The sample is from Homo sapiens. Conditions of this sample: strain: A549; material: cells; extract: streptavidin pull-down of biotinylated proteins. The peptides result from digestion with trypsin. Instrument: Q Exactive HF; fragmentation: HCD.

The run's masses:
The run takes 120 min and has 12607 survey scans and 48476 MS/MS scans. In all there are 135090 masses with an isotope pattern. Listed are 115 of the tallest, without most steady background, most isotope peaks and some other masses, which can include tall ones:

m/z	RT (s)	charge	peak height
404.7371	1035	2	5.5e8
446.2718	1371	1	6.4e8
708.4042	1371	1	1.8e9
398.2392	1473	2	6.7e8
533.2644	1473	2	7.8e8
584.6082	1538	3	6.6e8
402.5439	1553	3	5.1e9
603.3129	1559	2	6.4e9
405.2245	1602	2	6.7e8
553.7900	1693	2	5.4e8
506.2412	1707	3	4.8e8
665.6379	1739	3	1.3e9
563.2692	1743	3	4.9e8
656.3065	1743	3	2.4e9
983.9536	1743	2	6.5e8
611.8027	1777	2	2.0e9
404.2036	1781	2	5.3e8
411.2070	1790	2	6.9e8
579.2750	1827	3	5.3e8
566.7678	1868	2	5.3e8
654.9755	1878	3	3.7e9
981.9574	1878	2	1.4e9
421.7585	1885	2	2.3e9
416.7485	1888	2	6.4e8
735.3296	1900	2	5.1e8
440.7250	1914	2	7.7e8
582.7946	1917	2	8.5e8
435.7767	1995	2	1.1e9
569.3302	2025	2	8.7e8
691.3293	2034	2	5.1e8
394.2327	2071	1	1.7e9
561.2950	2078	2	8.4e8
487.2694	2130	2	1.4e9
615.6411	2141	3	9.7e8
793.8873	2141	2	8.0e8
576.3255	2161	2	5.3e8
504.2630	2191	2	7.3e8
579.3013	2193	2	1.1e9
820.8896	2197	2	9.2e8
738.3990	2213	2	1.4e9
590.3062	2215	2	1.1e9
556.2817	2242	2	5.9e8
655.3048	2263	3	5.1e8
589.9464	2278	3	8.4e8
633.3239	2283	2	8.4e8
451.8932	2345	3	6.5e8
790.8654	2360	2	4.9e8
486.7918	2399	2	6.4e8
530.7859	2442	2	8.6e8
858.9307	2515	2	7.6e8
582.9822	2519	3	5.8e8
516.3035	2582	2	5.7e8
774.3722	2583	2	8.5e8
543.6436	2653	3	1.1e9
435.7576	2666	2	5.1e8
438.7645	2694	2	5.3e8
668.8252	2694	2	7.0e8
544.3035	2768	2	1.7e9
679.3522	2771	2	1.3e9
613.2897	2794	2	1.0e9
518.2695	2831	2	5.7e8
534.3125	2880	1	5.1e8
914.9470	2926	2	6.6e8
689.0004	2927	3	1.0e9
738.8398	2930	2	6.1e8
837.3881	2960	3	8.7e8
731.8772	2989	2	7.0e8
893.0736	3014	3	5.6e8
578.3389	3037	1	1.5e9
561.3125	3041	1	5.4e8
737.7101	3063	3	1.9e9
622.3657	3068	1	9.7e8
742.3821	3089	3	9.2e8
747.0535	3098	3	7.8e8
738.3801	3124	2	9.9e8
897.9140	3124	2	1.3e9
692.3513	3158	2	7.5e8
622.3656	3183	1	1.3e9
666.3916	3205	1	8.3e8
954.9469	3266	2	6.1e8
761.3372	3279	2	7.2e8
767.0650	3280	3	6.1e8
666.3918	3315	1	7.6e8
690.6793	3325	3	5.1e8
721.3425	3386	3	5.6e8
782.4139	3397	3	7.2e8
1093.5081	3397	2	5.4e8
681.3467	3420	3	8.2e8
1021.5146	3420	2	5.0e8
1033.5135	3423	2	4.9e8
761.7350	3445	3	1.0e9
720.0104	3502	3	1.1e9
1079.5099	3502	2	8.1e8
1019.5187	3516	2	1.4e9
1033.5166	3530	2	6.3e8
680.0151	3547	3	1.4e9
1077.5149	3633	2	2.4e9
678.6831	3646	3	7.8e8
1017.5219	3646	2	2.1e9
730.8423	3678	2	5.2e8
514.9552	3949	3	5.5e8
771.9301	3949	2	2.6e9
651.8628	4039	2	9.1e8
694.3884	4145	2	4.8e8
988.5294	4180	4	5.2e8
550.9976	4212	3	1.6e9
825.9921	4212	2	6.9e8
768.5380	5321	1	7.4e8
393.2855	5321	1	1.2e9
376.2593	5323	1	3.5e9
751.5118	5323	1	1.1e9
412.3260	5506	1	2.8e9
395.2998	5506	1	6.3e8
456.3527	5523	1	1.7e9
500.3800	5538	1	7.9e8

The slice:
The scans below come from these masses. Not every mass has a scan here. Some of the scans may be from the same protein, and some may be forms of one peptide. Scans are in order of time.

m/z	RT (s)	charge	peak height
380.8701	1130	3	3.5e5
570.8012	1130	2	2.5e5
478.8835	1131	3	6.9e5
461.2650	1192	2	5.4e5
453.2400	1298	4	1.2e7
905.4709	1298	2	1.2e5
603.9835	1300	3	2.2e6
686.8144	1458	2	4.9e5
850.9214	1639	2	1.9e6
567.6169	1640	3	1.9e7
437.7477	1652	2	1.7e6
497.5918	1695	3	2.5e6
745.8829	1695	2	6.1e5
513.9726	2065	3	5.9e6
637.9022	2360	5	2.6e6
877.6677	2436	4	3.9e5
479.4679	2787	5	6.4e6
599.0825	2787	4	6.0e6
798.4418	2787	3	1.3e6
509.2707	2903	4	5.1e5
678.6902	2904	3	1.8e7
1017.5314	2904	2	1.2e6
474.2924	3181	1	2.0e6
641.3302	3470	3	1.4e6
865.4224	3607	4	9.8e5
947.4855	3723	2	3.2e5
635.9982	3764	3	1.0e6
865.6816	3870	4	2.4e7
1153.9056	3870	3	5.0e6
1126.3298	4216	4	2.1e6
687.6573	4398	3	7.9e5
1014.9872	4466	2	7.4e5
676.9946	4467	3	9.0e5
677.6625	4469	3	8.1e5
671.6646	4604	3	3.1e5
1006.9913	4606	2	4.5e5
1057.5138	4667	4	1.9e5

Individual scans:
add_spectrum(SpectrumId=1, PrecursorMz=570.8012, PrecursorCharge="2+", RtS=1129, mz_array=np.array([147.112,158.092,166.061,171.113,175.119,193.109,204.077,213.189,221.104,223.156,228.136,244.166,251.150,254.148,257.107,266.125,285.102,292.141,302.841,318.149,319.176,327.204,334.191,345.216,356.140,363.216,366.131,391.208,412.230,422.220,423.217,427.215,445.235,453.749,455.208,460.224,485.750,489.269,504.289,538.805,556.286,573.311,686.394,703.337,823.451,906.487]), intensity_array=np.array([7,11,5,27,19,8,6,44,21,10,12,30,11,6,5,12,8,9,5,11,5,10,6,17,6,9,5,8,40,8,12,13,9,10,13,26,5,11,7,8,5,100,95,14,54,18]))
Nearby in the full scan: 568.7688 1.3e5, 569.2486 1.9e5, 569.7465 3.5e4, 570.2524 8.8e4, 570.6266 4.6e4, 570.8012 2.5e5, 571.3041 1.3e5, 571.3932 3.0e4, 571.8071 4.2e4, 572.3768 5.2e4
Call: VAM(ox)HILNNGR, probability 0.99
Matched peaks:
158.092	y1-NH3
171.113	b2
175.119	y1
223.156	internal HI-CO
228.136	internal LN
251.150	internal HI
254.148	b3-CH4SO
257.107	internal M(ox)H-CO
285.102	internal M(ox)H
318.149	b3
356.140	internal AM(ox)H
391.208	b4-CH4SO
412.230	y7(2+)
427.215	a4
453.749	y8-CH4SO(2+)
455.208	b4
460.224	y4
485.750	y8(2+)
538.805	precursor-CH4SO(2+)
556.286	y5-NH3
573.311	y5
686.394	y6
823.451	y7
906.487	y8-CH4SO

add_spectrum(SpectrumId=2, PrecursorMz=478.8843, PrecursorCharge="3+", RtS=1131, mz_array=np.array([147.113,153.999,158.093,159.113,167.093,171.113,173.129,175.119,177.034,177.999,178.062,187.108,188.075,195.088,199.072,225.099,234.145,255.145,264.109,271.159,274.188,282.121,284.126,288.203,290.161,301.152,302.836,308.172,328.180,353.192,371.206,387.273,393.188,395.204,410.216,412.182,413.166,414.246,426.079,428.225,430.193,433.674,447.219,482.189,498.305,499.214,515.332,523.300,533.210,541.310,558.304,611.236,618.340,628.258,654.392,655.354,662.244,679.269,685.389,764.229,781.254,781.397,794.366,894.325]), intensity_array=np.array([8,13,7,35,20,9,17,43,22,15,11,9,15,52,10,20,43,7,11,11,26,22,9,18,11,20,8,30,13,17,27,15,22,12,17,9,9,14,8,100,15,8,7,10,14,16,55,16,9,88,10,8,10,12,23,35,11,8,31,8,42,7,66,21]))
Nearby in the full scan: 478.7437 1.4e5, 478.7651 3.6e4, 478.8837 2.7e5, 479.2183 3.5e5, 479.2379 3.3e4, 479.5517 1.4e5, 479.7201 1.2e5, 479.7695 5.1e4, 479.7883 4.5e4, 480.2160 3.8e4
Call: KGDEC(cys)ELLGHSK, probability 0.80
Matched peaks:
147.113	y1
234.145	y2
264.109	internal GHS-H2O
271.159	y5(2+)
282.121	internal GHS
284.126	b3-NH3
301.152	b3
308.172	internal LGH
353.192	y3-H2O
371.206	y3
395.204	internal LGHS
410.216	y4-H2O
412.182	b4-H2O
413.166	b4-NH3
428.225	y4
430.193	b4
523.300	y5-H2O
541.310	y5
654.392	y6
764.229	b6-NH3
781.254	b6
894.325	b7

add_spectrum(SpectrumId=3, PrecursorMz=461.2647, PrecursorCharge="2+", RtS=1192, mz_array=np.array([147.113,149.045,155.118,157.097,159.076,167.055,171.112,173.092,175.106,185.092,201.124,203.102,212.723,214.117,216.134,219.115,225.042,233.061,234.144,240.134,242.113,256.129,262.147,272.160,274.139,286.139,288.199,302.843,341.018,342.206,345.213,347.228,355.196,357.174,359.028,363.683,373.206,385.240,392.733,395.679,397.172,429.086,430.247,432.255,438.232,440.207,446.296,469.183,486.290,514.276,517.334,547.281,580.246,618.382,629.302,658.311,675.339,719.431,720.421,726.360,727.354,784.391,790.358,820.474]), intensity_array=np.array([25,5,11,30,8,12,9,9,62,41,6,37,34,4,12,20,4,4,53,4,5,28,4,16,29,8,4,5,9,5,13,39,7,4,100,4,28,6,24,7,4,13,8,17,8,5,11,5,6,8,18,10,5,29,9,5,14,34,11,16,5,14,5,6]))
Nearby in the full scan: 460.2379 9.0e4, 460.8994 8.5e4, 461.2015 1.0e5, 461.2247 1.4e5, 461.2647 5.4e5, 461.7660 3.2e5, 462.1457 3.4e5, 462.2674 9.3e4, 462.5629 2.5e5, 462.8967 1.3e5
Call: TTTTAVISK, probability 0.99
Matched peaks:
147.113	y1
175.106	a2
185.092	b2-H2O
203.102	b2
216.134	y2-H2O
234.144	y2
256.129	internal TTA-H2O
272.160	internal TAV
274.139	internal TTA
286.139	b3-H2O
347.228	y3
373.206	internal TTAV
446.296	y4
517.334	y5
618.382	y6
719.431	y7
820.474	y8

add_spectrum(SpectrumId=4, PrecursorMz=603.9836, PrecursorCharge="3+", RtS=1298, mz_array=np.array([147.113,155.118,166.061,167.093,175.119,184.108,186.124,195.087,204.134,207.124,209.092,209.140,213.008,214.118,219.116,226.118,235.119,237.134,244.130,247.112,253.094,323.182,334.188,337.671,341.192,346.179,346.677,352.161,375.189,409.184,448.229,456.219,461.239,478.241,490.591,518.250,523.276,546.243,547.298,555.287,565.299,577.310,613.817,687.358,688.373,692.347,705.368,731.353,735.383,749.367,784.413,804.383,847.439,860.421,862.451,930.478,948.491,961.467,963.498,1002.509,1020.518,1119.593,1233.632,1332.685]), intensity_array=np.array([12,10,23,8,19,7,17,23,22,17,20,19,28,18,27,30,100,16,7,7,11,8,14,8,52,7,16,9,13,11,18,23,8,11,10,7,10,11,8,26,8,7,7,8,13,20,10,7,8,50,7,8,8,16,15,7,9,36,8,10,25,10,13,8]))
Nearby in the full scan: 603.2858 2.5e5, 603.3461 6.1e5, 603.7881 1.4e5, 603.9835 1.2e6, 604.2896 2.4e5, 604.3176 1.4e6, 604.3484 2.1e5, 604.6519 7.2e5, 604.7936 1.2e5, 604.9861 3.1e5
Call: DKPHVNVGTIGHVDHGK, probability 0.99
Matched peaks:
147.113	y1
167.093	internal GH-CO
186.124	y2-H2O
195.087	internal GH
204.134	y2
207.124	internal PH-CO
209.140	internal HV-CO
214.118	internal VN
226.118	b2-H2O
235.119	internal PH
237.134	internal HV
244.130	b2
253.094	internal DH
323.182	y3-H2O
334.188	internal PHV
337.671	b6-NH3(2+)
341.192	y3
346.179	b6(2+)
346.677	y6(2+)
352.161	internal HVD
375.189	y7(2+)
409.184	internal GHVD
448.229	internal PHVN
456.219	y4
478.241	b4
490.591	y14(3+)
547.298	internal PHVNV
555.287	y5
577.310	b5
692.347	y6
731.353	y7-H2O
735.383	b14(2+)
749.367	y7
847.439	b8
862.451	y8
930.478	b9-H2O
948.491	b9
963.498	y9
1002.509	y10-H2O
1020.518	y10
1119.593	y11
1233.632	y12
1332.685	y13

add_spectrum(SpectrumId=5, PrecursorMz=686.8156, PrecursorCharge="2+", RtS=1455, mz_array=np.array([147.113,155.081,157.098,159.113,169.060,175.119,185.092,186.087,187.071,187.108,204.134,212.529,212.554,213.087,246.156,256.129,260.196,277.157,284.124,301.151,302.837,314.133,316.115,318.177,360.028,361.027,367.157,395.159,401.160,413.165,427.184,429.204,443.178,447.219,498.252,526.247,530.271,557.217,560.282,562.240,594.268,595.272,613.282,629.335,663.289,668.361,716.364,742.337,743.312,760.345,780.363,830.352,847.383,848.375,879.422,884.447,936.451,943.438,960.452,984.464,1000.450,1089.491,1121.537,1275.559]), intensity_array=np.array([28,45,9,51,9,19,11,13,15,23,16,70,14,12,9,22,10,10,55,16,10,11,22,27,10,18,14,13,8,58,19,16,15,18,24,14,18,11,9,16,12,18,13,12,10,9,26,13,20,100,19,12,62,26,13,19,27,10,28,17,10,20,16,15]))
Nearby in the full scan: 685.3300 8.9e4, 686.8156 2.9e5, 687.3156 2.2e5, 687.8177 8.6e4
Call: PGEELSPTDENGK, probability 0.99
Matched peaks:
147.113	y1
155.081	b2
157.098	internal SP-CO
169.060	internal GE-H2O
185.092	internal SP
187.071	internal GE
187.108	y2-NH3
204.134	y2
256.129	a3
284.124	b3
301.151	y3-NH3
314.133	internal PTD
316.115	internal GEE
318.177	y3
395.159	b4-H2O
413.165	b4
429.204	y4-H2O
443.178	internal PTDE
447.219	y4
498.252	a5
526.247	b5
557.217	internal PTDEN
562.240	y5
595.272	b6-H2O
613.282	b6
663.289	y6
742.337	y7-H2O
743.312	y7-NH3
760.345	y7
830.352	y8-NH3
847.383	y8
943.438	y9-NH3
960.452	y9
1089.491	y10
1275.559	y12

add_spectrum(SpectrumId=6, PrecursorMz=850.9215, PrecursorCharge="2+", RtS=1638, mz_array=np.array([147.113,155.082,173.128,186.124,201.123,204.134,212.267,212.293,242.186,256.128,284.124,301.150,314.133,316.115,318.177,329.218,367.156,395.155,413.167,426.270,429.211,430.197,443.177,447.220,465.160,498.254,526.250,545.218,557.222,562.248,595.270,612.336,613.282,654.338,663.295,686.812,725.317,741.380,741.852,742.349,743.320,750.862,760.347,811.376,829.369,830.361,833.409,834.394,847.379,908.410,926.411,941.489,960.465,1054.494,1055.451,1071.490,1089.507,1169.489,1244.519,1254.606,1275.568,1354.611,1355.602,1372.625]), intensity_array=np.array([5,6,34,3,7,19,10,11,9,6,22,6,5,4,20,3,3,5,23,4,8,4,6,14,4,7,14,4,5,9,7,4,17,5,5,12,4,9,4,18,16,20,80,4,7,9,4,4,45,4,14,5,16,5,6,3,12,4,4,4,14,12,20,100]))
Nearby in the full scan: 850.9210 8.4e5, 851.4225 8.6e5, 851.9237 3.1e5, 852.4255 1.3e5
Compared with scan 5, this peptide measures about 328.21 Da heavier. Recurring here: scan 5's y4, y5, y6, y7, y8, y9, y10 and y12. Moved by the same mass: that scan's b3 to 612.336 (b6 here), b4 to 741.380 (b7 here), b6 to 941.489 (b9 here).
Call: SLKPGEELSPTDENGK, probability 0.99
Matched peaks:
147.113	y1
155.082	internal PG
173.128	a2
186.124	y2-H2O
201.123	b2
204.134	y2
242.186	internal LK
284.124	internal PGE
301.150	y3-NH3
314.133	internal PTD
316.115	internal GEE
318.177	y3
329.218	b3
413.167	internal PGEE
426.270	b4
429.211	y4-H2O
430.197	y4-NH3
443.177	internal PTDE
447.220	y4
526.250	internal PGEEL
545.218	y5-NH3
557.222	internal PTDEN
562.248	y5
612.336	b6
613.282	internal PGEELS
663.295	y6
686.812	y13(2+)
741.380	b7
741.852	y14-H2O(2+)
743.320	y7-NH3
750.862	y14(2+)
760.347	y7
829.369	y8-H2O
830.361	y8-NH3
847.379	y8
941.489	b9
960.465	y9
1071.490	y10-H2O
1089.507	y10
1275.568	y12
1354.611	y13-H2O
1355.602	y13-NH3
1372.625	y13

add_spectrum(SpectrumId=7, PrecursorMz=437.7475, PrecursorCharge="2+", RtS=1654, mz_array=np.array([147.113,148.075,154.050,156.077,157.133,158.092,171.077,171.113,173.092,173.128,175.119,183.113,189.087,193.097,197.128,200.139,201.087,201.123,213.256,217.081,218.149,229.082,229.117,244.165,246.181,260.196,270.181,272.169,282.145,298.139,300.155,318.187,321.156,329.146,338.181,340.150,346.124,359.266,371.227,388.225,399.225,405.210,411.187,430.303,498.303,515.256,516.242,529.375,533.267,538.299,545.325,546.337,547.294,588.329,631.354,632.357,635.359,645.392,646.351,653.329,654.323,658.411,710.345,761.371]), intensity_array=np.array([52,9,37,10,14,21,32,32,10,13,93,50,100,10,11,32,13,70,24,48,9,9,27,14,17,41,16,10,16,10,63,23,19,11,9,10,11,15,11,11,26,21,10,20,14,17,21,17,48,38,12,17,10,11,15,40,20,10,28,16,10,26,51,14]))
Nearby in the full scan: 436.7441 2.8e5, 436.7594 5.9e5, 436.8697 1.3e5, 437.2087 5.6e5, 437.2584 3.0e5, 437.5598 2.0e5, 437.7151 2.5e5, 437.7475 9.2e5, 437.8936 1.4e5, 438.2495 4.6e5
Call: SEEVAVLK, probability 0.99
Matched peaks:
147.113	y1
189.087	a2
217.081	b2
260.196	y2
270.181	internal VAV
282.145	internal EVA-H2O
300.155	internal EVA
346.124	b3
359.266	y3
399.225	internal EVAV
430.303	y4
529.375	y5
658.411	y6

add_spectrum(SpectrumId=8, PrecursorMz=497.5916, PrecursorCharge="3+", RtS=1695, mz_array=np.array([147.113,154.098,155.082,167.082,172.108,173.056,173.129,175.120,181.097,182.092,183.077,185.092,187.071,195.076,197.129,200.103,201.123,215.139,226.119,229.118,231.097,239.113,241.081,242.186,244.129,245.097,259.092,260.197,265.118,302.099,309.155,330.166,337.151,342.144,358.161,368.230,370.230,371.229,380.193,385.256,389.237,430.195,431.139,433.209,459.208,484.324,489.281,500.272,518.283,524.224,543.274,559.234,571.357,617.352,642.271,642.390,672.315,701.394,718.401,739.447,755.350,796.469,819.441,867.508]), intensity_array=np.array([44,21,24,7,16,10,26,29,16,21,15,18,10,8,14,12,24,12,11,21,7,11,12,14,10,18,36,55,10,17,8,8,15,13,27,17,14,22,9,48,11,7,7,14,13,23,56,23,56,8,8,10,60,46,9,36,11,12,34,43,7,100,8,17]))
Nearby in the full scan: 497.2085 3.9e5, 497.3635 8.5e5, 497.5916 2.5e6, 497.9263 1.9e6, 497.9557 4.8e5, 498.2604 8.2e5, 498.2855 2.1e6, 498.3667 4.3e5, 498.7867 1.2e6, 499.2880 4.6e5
Call: LKDGEETTVEEIK, probability 0.99
Matched peaks:
147.113	y1
242.186	b2
260.197	y2
302.099	internal DGE
330.166	internal TVE
358.161	internal VEE
371.229	y3-H2O
389.237	y3
430.195	internal KDGE
431.139	internal DGEE
459.208	internal TVEE
500.272	y4-H2O
518.283	y4
543.274	b5
617.352	y5
672.315	b6
718.401	y6
755.350	b7-H2O
819.441	y7
Likely co-fragmented peptide: QAGPASVPLR/2 at m/z 498.29, with y1 175.120, b2 200.103, y3 385.256, y4 484.324, y5 571.357, y6 642.390, y7 739.447, y8 796.469, y9 867.508

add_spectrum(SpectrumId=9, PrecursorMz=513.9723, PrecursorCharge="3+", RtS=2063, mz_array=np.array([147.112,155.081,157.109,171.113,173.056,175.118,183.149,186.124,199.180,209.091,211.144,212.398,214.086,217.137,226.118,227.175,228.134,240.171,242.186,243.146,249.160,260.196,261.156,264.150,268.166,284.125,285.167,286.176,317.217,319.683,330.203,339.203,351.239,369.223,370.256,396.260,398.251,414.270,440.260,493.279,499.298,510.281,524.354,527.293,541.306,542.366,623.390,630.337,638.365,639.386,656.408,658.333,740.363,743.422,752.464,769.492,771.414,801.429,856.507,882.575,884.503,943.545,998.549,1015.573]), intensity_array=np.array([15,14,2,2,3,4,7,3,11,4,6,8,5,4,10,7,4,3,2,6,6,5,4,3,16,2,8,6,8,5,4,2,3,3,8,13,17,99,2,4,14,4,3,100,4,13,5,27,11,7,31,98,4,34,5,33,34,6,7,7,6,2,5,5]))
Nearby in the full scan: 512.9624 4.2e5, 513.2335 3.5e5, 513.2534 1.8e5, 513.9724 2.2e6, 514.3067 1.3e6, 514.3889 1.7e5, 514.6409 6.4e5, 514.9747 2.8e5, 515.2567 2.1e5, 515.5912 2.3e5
Call: RQLEMILNKPGLK, probability 0.99
Matched peaks:
147.112	y1
155.081	internal PG
171.113	internal GL
228.134	internal LN
242.186	y2-H2O
243.146	internal NK
260.196	y2
264.150	b4(2+)
268.166	internal PGL
285.167	b2
317.217	y3
370.256	a3
396.260	y4-H2O
398.251	b3
414.270	y4
499.298	a4
527.293	b4
542.366	y5
630.337	a5
639.386	y6-NH3
656.408	y6
658.333	b5
743.422	a6
752.464	y7-NH3
769.492	y7
771.414	b6
856.507	a7
882.575	y8
884.503	b7
998.549	b8
Likely co-fragmented peptide: IIYPTAPPR/2 at m/z 514.30, with y1 175.118, b2 227.175, y3 369.223, y4 440.260, y5 541.306, y6 638.365, y7 801.429

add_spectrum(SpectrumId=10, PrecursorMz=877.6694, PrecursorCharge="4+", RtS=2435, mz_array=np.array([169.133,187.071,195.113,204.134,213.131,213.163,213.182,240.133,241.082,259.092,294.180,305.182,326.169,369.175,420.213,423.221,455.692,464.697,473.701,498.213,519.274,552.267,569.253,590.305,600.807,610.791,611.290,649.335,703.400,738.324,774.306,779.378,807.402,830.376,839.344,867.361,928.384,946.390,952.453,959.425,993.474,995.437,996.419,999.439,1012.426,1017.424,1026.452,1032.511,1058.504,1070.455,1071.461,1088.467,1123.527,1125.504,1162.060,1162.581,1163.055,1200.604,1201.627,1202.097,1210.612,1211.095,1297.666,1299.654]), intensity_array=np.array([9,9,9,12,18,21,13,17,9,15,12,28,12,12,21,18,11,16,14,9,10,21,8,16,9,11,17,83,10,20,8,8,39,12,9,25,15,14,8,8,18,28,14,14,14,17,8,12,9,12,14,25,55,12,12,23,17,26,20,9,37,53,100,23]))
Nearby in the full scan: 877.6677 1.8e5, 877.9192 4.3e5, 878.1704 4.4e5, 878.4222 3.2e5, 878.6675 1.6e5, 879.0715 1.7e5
Call: EEKEEETAAAPPVEEGEEQKPPAAEELAVDTGK, probability 0.90
Matched peaks:
187.071	internal EG
195.113	internal PP
204.134	y2
240.133	internal AAP
241.082	b2-H2O
259.092	b2
294.180	internal PPV
305.182	y3
326.169	internal PVE
369.175	b3-H2O
420.213	y4
423.221	internal PPVE
464.697	b8-H2O(2+)
473.701	b8(2+)
498.213	b4-H2O
519.274	y5
552.267	internal PPVEE
590.305	y6
600.807	y12(2+)
649.335	y13(2+)
703.400	y7
774.306	b6
807.402	y23(3+)
928.384	b8-H2O
946.390	b8
999.439	b9-H2O
1017.424	b9
1032.511	y10
1070.455	b10-H2O
1071.461	b10-NH3
1088.467	b10
1162.060	y22(2+)
1200.604	y12
1202.097	y23-NH3(2+)
1210.612	y23(2+)
1297.666	y13

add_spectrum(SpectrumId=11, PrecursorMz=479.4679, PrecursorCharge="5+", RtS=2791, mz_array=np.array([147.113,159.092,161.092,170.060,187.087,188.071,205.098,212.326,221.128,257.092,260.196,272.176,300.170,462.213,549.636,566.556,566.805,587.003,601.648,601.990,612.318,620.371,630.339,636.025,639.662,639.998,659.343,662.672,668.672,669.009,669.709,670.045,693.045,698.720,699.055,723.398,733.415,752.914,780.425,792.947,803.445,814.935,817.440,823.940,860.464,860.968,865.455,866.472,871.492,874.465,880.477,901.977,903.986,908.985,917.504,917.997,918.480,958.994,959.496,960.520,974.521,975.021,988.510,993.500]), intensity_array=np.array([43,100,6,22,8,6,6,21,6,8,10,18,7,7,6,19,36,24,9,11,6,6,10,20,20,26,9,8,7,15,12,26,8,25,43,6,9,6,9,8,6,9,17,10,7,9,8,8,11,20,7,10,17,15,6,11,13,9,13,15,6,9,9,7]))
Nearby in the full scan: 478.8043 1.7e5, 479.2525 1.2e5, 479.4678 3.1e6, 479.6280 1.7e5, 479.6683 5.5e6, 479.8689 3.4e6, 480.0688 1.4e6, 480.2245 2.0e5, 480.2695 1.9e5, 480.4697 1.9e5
Call: LWSTFHRPELVRPALENSLK, probability 0.90
Matched peaks:
147.113	y1
159.092	imm(W)
260.196	y2
272.176	a2
300.170	b2
587.003	y15(3+)
620.371	y11(2+)
636.025	y16(3+)
669.709	y17(3+)
670.045	y17(3+) 13C
698.720	y18(3+)
699.055	y18(3+) 13C
733.415	y13(2+)
752.914	b12-H2O(2+)
871.492	y8

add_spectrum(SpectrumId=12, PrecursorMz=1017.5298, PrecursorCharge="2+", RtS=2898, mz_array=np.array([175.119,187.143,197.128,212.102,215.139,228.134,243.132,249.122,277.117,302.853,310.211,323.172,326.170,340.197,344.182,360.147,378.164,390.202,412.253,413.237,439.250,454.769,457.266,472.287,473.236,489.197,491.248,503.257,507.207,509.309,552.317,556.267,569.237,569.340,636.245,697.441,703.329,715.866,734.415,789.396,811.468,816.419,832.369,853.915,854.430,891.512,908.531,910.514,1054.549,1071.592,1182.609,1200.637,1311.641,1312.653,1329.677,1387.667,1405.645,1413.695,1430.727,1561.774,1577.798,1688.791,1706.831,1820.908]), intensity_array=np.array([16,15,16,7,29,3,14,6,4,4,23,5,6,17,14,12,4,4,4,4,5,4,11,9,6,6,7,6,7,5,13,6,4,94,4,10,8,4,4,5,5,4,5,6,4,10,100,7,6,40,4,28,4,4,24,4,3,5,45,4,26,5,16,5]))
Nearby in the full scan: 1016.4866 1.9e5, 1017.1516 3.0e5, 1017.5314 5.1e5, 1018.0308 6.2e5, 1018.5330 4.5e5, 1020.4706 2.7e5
Call: LTIEFTEEYPNKPPTVR, probability 0.99
Matched peaks:
175.119	y1
187.143	a2
197.128	b2-H2O
212.102	internal PN
215.139	b2
243.132	internal IE
249.122	internal FT
277.117	internal EF
310.211	b3-H2O
326.170	internal TIE-H2O
340.197	internal PNK
344.182	internal TIE
378.164	internal EFT
390.202	internal IEF
439.250	b4-H2O
454.769	y8(2+)
457.266	b4
472.287	y4
491.248	internal TIEF
503.257	internal YPNK
507.207	internal EFTE
552.317	y5-NH3
569.340	y5
697.441	y6
715.866	y12(2+)
789.396	y13(2+)
811.468	y7
816.419	b7-H2O
853.915	y14(2+)
891.512	y8-NH3
908.531	y8
1071.592	y9
1200.637	y10
1312.653	y11-NH3
1329.677	y11
1413.695	y12-NH3
1430.727	y12
1577.798	y13
1706.831	y14

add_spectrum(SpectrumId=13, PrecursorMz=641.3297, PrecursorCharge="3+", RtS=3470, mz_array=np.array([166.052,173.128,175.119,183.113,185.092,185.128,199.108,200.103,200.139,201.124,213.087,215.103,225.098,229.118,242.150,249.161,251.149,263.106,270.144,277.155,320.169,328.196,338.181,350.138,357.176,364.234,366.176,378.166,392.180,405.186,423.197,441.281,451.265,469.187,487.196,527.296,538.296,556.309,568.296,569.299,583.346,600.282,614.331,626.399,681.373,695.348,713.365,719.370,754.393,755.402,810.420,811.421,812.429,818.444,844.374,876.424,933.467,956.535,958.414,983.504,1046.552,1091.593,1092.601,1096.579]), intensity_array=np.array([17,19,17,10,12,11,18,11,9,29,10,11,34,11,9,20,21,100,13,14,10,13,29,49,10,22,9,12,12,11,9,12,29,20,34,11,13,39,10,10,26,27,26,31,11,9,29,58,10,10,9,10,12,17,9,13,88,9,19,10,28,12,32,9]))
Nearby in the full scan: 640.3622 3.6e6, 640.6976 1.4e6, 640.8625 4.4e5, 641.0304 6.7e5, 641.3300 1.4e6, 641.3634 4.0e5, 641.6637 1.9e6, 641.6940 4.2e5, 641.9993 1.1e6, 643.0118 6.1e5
Call: KAQLDYVDLYLIHSPM(ox), probability 0.99
Matched peaks:
166.052	y1
183.113	b2-NH3
185.092	internal SP
199.108	y2-CH4SO
200.103	internal AQ
200.139	b2
201.124	internal LD-CO
215.103	internal VD
225.098	internal HS
229.118	internal LD
242.150	internal QL
249.161	internal LY-CO
251.149	internal IH
263.106	y2
270.144	b5-NH3(2+)
277.155	internal LY
320.169	internal IHS-H2O
328.196	b3
338.181	internal IHS
350.138	y3
357.176	internal QLD
364.234	internal LIH
378.166	internal DYV
392.180	internal LDY
423.197	y4-CH4SO
441.281	b4
451.265	internal LIHS
469.187	y4-H2O
487.196	y4
527.296	internal YLIH
538.296	b5-H2O
556.309	b5
600.282	y5
695.348	y6-H2O
713.365	y6
719.370	b6
812.429	y7-CH4SO
818.444	b7
876.424	y7
933.467	b8
1046.552	b9

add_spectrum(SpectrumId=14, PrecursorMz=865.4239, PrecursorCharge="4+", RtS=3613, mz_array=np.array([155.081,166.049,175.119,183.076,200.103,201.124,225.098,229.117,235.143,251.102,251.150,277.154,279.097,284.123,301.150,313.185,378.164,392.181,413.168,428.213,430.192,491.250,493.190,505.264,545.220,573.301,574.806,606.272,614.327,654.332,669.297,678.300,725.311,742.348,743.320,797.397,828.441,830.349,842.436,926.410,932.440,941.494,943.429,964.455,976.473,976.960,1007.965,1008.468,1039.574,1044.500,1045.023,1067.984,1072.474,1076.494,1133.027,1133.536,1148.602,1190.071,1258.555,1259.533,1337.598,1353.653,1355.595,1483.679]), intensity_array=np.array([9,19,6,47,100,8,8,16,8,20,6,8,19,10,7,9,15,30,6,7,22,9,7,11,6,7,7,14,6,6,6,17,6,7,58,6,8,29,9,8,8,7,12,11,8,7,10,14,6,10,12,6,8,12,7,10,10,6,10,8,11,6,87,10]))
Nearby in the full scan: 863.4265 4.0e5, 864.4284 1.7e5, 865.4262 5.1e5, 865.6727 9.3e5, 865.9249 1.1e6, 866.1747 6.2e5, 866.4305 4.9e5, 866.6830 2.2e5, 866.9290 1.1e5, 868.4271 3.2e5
Call: AQLDYVDLYLIHSPM(ox)SLKPGEELSPTDEN(-nh3)GK, probability 0.70
Matched peaks:
155.081	internal PG
183.076	b2-NH3
200.103	b2
201.124	internal SL
225.098	internal HS
229.117	internal LD
251.102	internal DY-CO
251.150	internal IH
277.154	internal LY
279.097	internal DY
284.123	y3-NH3
301.150	y3
313.185	b3
378.164	internal DYV
392.181	internal LDY
413.168	y4-NH3
428.213	b4
430.192	y4
491.250	internal LDYV
493.190	internal DYVD
505.264	internal DLYL
545.220	y5
573.301	internal PM(ox)SLK
669.297	y13-H2O(2+)
678.300	y13(2+)
725.311	y7-H2O
742.348	y14(2+)
743.320	y7
830.349	y8
926.410	y9-NH3
943.429	y9
964.455	y18(2+)
1007.965	y19(2+)
1008.468	y19(2+) 13C
1044.500	y20-CH4SO(2+)
1067.984	y20-NH3(2+)
1072.474	y10
1076.494	y20(2+)
1133.027	y21(2+)
1133.536	y21(2+) 13C
1258.555	y12
1337.598	y13-H2O
1355.595	y13
1483.679	y14

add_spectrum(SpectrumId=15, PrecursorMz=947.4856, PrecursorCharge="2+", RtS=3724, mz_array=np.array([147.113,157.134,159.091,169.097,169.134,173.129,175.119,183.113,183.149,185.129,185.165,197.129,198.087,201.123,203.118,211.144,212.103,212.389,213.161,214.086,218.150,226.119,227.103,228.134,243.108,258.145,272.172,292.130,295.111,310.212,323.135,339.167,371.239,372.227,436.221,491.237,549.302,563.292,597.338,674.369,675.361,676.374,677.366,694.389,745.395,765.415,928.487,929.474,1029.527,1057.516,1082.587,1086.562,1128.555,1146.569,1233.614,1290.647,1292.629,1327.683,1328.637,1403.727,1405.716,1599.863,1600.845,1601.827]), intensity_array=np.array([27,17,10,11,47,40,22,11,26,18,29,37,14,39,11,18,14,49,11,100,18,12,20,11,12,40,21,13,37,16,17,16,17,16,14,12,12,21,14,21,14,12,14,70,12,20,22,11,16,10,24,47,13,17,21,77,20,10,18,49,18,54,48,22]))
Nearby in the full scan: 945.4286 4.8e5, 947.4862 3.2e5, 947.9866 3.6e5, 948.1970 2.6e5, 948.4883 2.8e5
Call: FM(ox)PVLGFGTYAPPEVPR, probability 0.99
Matched peaks:
175.119	y1
272.172	y2
295.111	b2
310.212	internal PVL
371.239	y3
491.237	b4
597.338	y5
676.374	y6-H2O
677.366	y6-NH3
694.389	y6
765.415	y7
928.487	y8
1029.527	y9
1086.562	y10
1233.614	y11
1290.647	y12
1403.727	y13
1599.863	y15

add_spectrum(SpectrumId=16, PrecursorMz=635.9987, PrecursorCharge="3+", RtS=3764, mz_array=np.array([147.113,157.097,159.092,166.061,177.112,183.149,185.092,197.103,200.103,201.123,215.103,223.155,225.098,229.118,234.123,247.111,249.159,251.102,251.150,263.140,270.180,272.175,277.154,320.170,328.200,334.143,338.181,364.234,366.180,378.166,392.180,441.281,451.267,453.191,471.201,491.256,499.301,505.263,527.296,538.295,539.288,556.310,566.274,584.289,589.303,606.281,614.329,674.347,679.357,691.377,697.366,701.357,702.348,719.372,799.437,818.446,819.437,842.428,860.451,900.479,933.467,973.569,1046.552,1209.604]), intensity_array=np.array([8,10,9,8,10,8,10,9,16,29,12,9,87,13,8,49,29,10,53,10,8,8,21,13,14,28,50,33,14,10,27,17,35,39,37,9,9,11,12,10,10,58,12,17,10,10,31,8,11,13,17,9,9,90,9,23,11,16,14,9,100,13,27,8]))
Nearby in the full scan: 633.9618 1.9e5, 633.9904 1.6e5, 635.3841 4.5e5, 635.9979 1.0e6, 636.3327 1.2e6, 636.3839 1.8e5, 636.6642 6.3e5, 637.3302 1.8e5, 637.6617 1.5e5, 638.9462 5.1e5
Compared with scan 13, this peptide measures about 15.99 Da lighter. The peaks in common include scan 13's b3, b4, b5, b6, b7, b8 and b9. Moved by the same mass: scan 13's y2 to 247.111, y3 to 334.143, y4 to 471.201, y5 to 584.289, y6 to 697.366.
Call: KAQLDYVDLYLIHSPM, probability 0.99
Matched peaks:
157.097	internal SP-CO
185.092	internal SP
197.103	internal HS-CO
200.103	internal AQ
201.123	internal LD-CO
215.103	internal VD
223.155	internal IH-CO
225.098	internal HS
229.118	internal LD
247.111	y2
249.159	internal LY-CO
251.150	internal IH
263.140	internal YV
277.154	internal LY
320.170	internal IHS-H2O
328.200	b3
334.143	y3
338.181	internal IHS
364.234	internal LIH
378.166	internal DYV
392.180	internal LDY
441.281	b4
451.267	internal LIHS
453.191	y4-H2O
471.201	y4
505.263	internal DLYL
527.296	internal YLIH
538.295	b5-H2O
556.310	b5
566.274	y5-H2O
584.289	y5
679.357	y6-H2O
691.377	a6
697.366	y6
701.357	b6-H2O
702.348	b6-NH3
719.372	b6
818.446	b7
842.428	y7-H2O
933.467	b8
1046.552	b9
1209.604	b10

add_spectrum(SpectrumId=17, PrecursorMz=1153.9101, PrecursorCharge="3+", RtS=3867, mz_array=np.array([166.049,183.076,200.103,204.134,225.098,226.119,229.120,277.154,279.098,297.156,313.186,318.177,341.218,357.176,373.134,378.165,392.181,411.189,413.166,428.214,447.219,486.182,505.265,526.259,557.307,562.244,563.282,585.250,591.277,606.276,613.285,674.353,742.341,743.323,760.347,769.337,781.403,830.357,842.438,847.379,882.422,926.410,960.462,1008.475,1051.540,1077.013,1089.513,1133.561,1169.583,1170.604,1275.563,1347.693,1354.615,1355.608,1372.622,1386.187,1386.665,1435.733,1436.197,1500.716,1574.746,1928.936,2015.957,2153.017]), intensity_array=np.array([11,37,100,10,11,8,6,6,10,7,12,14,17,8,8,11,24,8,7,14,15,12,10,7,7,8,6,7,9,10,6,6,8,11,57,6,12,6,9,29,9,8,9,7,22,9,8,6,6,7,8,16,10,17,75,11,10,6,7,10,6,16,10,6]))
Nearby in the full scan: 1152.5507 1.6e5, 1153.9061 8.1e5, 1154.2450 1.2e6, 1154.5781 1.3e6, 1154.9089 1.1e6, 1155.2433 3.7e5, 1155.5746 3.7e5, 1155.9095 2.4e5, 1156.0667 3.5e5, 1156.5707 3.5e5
Against scan 6, the neutral mass is about 1758.88 Da heavier. Shared peaks include that scan's y4, y5, y7, y8, y9, y10, y12 and y13.
Call: AQLDYVDLYLIHSPMSLKPGEELSPTDENGK, probability 0.99
Matched peaks:
183.076	b2-NH3
200.103	b2
204.134	y2
225.098	internal HS
229.120	internal LD
277.154	internal LY
279.098	internal DY
313.186	b3
318.177	y3
357.176	internal QLD
378.165	internal DYV
392.181	internal LDY
411.189	b4-NH3
413.166	internal PGEE
428.214	b4
447.219	y4
505.265	internal DLYL
557.307	internal PMSLK
562.244	y5
563.282	a5
591.277	b5
613.285	internal PGEELS
742.341	y7-H2O
743.323	y7-NH3
760.347	y7
830.357	y8-NH3
847.379	y8
960.462	y9
1008.475	y19(2+)
1077.013	y20(2+)
1089.513	y10
1133.561	y21(2+)
1275.563	y12
1354.615	y13-H2O
1372.622	y13
1500.716	y14
1928.936	y18
2015.957	y19
2153.017	y20

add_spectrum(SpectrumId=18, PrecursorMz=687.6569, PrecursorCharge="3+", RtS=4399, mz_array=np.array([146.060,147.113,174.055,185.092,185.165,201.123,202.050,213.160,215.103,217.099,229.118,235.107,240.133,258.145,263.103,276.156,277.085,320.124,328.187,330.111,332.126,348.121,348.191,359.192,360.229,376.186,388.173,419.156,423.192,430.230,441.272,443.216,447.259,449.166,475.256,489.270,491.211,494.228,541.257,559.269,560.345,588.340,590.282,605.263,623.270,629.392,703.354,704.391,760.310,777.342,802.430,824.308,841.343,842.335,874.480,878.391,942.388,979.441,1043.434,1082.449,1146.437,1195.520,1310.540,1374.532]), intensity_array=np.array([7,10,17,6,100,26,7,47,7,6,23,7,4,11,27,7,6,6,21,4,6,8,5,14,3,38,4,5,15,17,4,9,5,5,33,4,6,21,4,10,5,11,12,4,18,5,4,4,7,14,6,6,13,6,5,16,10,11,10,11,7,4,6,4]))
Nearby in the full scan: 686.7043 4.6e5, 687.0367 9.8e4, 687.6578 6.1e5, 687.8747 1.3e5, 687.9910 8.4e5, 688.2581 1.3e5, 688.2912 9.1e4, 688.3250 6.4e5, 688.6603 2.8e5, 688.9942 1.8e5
Call: VIFDIVDLCTTW(diox)EAM(ox)EK, probability 0.90
Matched peaks:
147.113	y1
185.165	a2
201.123	internal DI-CO
213.160	b2
215.103	internal VD
217.099	internal LC
229.118	internal DI
235.107	internal FD-CO
258.145	y2-H2O
263.103	internal FD
276.156	y2
277.085	internal M(ox)E
320.124	internal TW(diox)
328.187	internal DIV
330.111	internal W(diox)E-H2O
332.126	internal DLC
348.121	internal W(diox)E
359.192	y3-CH4SO
360.229	b3
376.186	internal IFD
419.156	internal W(diox)EA
423.192	y3
430.230	y4-CH4SO
441.272	internal IVDL
443.216	internal DIVD
447.259	a4
449.166	internal TW(diox)E
475.256	b4
489.270	internal IFDI
494.228	y4
559.269	y5-CH4SO
560.345	a5
588.340	b5
605.263	y5-H2O
623.270	y5
777.342	y6-CH4SO
802.430	b7
824.308	y6-NH3
841.343	y6
878.391	y7-CH4SO
942.388	y7
979.441	y8-CH4SO
1043.434	y8
1082.449	y9-CH4SO
1146.437	y9

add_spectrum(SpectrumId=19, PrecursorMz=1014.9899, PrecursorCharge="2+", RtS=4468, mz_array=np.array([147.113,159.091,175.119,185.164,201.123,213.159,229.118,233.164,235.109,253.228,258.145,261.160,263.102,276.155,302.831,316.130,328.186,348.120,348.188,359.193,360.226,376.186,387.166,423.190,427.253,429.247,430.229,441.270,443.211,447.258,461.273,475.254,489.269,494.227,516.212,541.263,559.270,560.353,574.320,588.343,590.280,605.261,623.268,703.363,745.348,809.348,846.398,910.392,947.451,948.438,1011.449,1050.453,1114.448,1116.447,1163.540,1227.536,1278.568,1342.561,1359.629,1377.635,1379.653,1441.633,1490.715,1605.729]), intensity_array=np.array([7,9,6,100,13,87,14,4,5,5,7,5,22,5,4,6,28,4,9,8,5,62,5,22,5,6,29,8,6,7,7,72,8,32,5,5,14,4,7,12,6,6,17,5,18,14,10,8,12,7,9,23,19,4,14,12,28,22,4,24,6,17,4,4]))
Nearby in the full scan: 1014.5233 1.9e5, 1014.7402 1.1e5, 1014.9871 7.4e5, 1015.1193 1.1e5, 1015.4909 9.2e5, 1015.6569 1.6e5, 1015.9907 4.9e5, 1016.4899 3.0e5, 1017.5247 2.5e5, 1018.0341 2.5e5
Relative to scan 18, the neutral mass is about 31.98 Da lighter. The peaks in common include scan 18's b3, b4, b5, y1, y2, y3, y4 and y5. Shifted by that mass: scan 18's y6 to 809.348, y7 to 910.392, y8 to 1011.449, y9 to 1114.448.
Call: VIFDIVDLCTTWEAM(ox)EK, probability 0.99
Matched peaks:
147.113	y1
159.091	imm(W)
185.164	a2
201.123	internal DI-CO
213.159	b2
229.118	internal DI
233.164	internal IF-CO
235.109	internal FD-CO
258.145	y2-H2O
261.160	internal IF
263.102	internal FD
276.155	y2
316.130	internal WE
328.186	internal DIV
348.120	internal EAM(ox)
359.193	y3-CH4SO
360.226	b3
376.186	internal IFD
387.166	internal WEA
423.190	y3
430.229	y4-CH4SO
441.270	internal IVDL
443.211	internal DIVD
447.258	a4
475.254	b4
489.269	internal IFDI
494.227	y4
559.270	y5-CH4SO
588.343	b5
605.261	y5-H2O
623.268	y5
745.348	y6-CH4SO
809.348	y6
846.398	y7-CH4SO
910.392	y7
947.451	y8-CH4SO
1011.449	y8
1050.453	y9-CH4SO
1114.448	y9
1163.540	y10-CH4SO
1227.536	y10
1278.568	y11-CH4SO
1342.561	y11
1377.635	y12-CH4SO
1441.633	y12
1490.715	y13-CH4SO

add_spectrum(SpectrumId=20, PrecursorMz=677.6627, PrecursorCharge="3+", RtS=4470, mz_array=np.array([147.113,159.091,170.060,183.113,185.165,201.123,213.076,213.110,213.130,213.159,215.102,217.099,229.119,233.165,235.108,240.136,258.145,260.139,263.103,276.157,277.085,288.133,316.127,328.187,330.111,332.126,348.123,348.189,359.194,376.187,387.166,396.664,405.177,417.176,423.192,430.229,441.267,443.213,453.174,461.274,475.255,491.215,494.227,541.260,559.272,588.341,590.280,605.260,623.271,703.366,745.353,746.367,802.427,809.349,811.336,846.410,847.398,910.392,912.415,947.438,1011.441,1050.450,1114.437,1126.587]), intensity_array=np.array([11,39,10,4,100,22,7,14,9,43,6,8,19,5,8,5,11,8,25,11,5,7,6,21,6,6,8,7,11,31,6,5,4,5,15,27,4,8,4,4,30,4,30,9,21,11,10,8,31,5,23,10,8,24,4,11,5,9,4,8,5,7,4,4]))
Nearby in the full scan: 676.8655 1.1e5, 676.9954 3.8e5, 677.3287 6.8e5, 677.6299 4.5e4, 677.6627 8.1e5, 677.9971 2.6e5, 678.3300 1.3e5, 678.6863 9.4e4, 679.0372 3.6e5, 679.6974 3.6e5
Call: VIFDIVDLCTTWEAM(ox)EK via the M+2 peak, probability 0.99
Matched peaks:
147.113	y1
159.091	imm(W)
185.165	a2
201.123	internal DI-CO
213.159	b2
215.102	internal VD
217.099	internal LC
229.119	internal DI
235.108	internal FD-CO
258.145	y2-H2O
260.139	internal TW-CO
263.103	internal FD
276.157	y2
277.085	internal M(ox)E
288.133	internal TW
316.127	internal WE
328.187	internal DIV
330.111	internal EAM(ox)-H2O
332.126	internal DLC
348.123	internal EAM(ox)
359.194	y3-CH4SO
376.187	internal IFD
387.166	internal WEA
396.664	y6-NH3(2+)
405.177	y6(2+)
417.176	internal TWE
423.192	y3
430.229	y4-CH4SO
441.267	internal IVDL
443.213	internal DIVD
475.255	b4
494.227	y4
559.272	y5-CH4SO
588.341	b5
605.260	y5-H2O
623.271	y5
745.353	y6-CH4SO
802.427	b7
809.349	y6
910.392	y7
1011.441	y8
1050.450	y9-CH4SO
1114.437	y9

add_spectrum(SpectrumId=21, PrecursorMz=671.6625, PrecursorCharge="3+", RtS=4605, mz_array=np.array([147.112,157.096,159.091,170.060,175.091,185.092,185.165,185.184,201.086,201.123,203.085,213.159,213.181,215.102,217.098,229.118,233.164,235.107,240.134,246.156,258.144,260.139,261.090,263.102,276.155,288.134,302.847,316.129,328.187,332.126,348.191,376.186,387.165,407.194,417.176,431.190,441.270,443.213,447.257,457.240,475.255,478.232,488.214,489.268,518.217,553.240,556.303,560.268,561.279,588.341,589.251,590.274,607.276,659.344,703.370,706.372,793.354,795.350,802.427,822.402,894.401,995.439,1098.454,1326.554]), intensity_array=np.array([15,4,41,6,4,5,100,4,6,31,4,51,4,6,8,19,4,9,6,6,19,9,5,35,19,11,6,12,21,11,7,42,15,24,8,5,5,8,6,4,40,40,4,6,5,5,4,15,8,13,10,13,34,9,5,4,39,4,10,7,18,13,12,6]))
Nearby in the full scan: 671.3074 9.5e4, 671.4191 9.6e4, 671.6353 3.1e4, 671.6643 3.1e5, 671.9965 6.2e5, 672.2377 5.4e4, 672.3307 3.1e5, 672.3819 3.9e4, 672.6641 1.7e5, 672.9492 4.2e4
Against scan 19, this peptide measures about 16.00 Da lighter. Recurring here: that scan's b2, b4, b5, y1 and y2. Moved by the same mass: that scan's y3 to 407.194, y4 to 478.232, y5 to 607.276, y6 to 793.354, y7 to 894.401.
Call: VIFDIVDLCTTWEAMEK, probability 0.99
Matched peaks:
147.112	y1
159.091	imm(W)
175.091	internal AM-CO
185.165	a2
201.086	internal EA
201.123	internal DI-CO
203.085	internal AM
213.159	b2
215.102	internal VD
217.098	internal LC
229.118	internal DI
235.107	internal FD-CO
258.144	y2-H2O
260.139	internal TW-CO
261.090	internal ME
263.102	internal FD
276.155	y2
288.134	internal TW
316.129	internal WE
328.187	internal DIV
332.126	internal DLC
376.186	internal IFD
387.165	internal WEA
407.194	y3
417.176	internal TWE
441.270	internal IVDL
443.213	internal DIVD
447.257	a4
457.240	b4-H2O
475.255	b4
478.232	y4
488.214	internal TWEA
489.268	internal IFDI
588.341	b5
607.276	y5
793.354	y6
802.427	b7
894.401	y7
995.439	y8
1098.454	y9

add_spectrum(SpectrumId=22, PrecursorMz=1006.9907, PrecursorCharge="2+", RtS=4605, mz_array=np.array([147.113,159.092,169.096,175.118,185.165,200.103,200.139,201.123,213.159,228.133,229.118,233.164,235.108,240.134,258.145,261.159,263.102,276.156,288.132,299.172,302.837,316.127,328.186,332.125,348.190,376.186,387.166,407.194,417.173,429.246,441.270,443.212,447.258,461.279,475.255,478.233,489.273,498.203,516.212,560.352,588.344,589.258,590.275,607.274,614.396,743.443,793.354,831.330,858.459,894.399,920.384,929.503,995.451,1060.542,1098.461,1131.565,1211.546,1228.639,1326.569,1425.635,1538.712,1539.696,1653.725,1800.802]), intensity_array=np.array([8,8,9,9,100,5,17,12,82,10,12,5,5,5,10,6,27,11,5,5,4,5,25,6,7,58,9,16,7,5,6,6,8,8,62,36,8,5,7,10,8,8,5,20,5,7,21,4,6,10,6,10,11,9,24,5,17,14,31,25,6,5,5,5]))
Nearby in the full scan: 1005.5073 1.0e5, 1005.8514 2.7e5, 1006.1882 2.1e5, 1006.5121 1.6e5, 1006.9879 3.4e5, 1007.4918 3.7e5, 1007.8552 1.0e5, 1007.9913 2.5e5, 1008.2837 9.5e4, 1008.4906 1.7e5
Same neutral mass as scan 21, in a different charge state and at about the same time. The peaks in common include scan 21's y2, y3, y4, y5, y6, y7, y8 and y9.
Call: VIFDIVDLCTTWEAMEK, probability 0.99
Matched peaks:
147.113	y1
159.092	imm(W)
185.165	a2
201.123	internal DI-CO
213.159	b2
229.118	internal DI
233.164	internal IF-CO
235.108	internal FD-CO
258.145	y2-H2O
261.159	internal IF
263.102	internal FD
276.156	y2
288.132	internal TW
316.127	internal WE
328.186	internal DIV
332.125	internal DLC
376.186	internal IFD
387.166	internal WEA
407.194	y3
417.173	internal TWE
441.270	internal IVDL
443.212	internal DIVD
447.258	a4
475.255	b4
478.233	y4
489.273	internal IFDI
588.344	b5
589.258	y5-H2O
607.274	y5
793.354	y6
894.399	y7
995.451	y8
1098.461	y9
1211.546	y10
1326.569	y11
1425.635	y12
1538.712	y13
1653.725	y14
1800.802	y15

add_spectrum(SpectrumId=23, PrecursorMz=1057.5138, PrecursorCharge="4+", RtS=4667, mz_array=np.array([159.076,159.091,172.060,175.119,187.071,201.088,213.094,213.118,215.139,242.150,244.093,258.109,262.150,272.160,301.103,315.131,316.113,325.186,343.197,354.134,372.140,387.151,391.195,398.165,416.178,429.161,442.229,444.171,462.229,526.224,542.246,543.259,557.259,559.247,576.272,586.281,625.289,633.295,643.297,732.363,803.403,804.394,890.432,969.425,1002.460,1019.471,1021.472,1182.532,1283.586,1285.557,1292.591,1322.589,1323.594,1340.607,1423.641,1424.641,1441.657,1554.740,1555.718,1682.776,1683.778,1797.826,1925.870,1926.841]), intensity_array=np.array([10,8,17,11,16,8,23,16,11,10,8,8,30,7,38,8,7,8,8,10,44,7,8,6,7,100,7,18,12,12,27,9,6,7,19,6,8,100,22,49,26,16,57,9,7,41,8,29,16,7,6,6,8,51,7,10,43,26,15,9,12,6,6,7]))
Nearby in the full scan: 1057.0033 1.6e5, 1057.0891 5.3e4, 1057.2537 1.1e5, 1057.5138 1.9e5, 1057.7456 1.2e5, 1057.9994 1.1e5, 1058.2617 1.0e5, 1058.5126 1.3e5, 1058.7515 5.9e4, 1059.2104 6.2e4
Call: no peptide assigned

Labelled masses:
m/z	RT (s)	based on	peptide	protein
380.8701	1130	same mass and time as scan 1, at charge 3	VAM(ox)HILNNGR	ACADVL
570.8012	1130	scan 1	VAM(ox)HILNNGR	ACADVL
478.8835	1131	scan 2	KGDEC(cys)ELLGHSK (uncertain)	TUFM, if the peptide is right
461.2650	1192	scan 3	TTTTAVISK	MVD
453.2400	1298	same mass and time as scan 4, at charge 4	DKPHVNVGTIGHVDHGK	TUFM
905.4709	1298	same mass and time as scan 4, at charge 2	DKPHVNVGTIGHVDHGK	TUFM
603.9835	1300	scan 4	DKPHVNVGTIGHVDHGK	TUFM
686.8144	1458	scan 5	PGEELSPTDENGK	AKR1C3
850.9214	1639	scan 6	SLKPGEELSPTDENGK	AKR1C3
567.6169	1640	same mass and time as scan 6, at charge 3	SLKPGEELSPTDENGK	AKR1C3
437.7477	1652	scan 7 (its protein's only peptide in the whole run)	SEEVAVLK	CCNH (rests on one peptide)
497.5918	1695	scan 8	LKDGEETTVEEIK	ACSF2
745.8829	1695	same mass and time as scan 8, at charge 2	LKDGEETTVEEIK	ACSF2
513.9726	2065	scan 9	RQLEMILNKPGLK	AKR1C3 (or a close relative)
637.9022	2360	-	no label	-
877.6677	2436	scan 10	EEKEEETAAAPPVEEGEEQKPPAAEELAVDTGK	NCOR2
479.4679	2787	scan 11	LWSTFHRPELVRPALENSLK	AKR1C3
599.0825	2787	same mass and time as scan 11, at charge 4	LWSTFHRPELVRPALENSLK	AKR1C3
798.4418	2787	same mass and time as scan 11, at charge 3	LWSTFHRPELVRPALENSLK	AKR1C3
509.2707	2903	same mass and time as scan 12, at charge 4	LTIEFTEEYPNKPPTVR	UBE2A
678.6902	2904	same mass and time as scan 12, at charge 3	LTIEFTEEYPNKPPTVR	UBE2A
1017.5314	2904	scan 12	LTIEFTEEYPNKPPTVR	UBE2A
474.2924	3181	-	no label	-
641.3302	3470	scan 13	KAQLDYVDLYLIHSPM(ox)	AKR1C3
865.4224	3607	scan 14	AQLDYVDLYLIHSPM(ox)SLKPGEELSPTDEN(-nh3)GK (uncertain)	AKR1C3, if the peptide is right
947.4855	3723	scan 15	FM(ox)PVLGFGTYAPPEVPR	AKR1C3 (or a close relative)
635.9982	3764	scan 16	KAQLDYVDLYLIHSPM	AKR1C3
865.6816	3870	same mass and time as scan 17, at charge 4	AQLDYVDLYLIHSPMSLKPGEELSPTDENGK	AKR1C3
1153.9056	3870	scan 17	AQLDYVDLYLIHSPMSLKPGEELSPTDENGK	AKR1C3
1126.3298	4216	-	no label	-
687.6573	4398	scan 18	VIFDIVDLCTTW(diox)EAM(ox)EK	AKR1C3
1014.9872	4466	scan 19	VIFDIVDLCTTWEAM(ox)EK	AKR1C3
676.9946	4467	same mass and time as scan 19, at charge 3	VIFDIVDLCTTWEAM(ox)EK	AKR1C3
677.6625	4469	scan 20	VIFDIVDLCTTWEAM(ox)EK via the M+2 peak	AKR1C3
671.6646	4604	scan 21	VIFDIVDLCTTWEAMEK	AKR1C3
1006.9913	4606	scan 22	VIFDIVDLCTTWEAMEK	AKR1C3
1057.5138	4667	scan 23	no label	-

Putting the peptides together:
- Scans 5, 6, 9, 11, 13, 15, 16, 17, 18, 19, 20, 21 and 22: 8 peptides of Aldo-keto reductase family 1 member C3 (AKR1C3, P42330). These scans cover residues 15-31, 85-153 and 171-183 of its 323 residues. 2 of the peptides could also come from a close relative. Scan 14 may belong here too.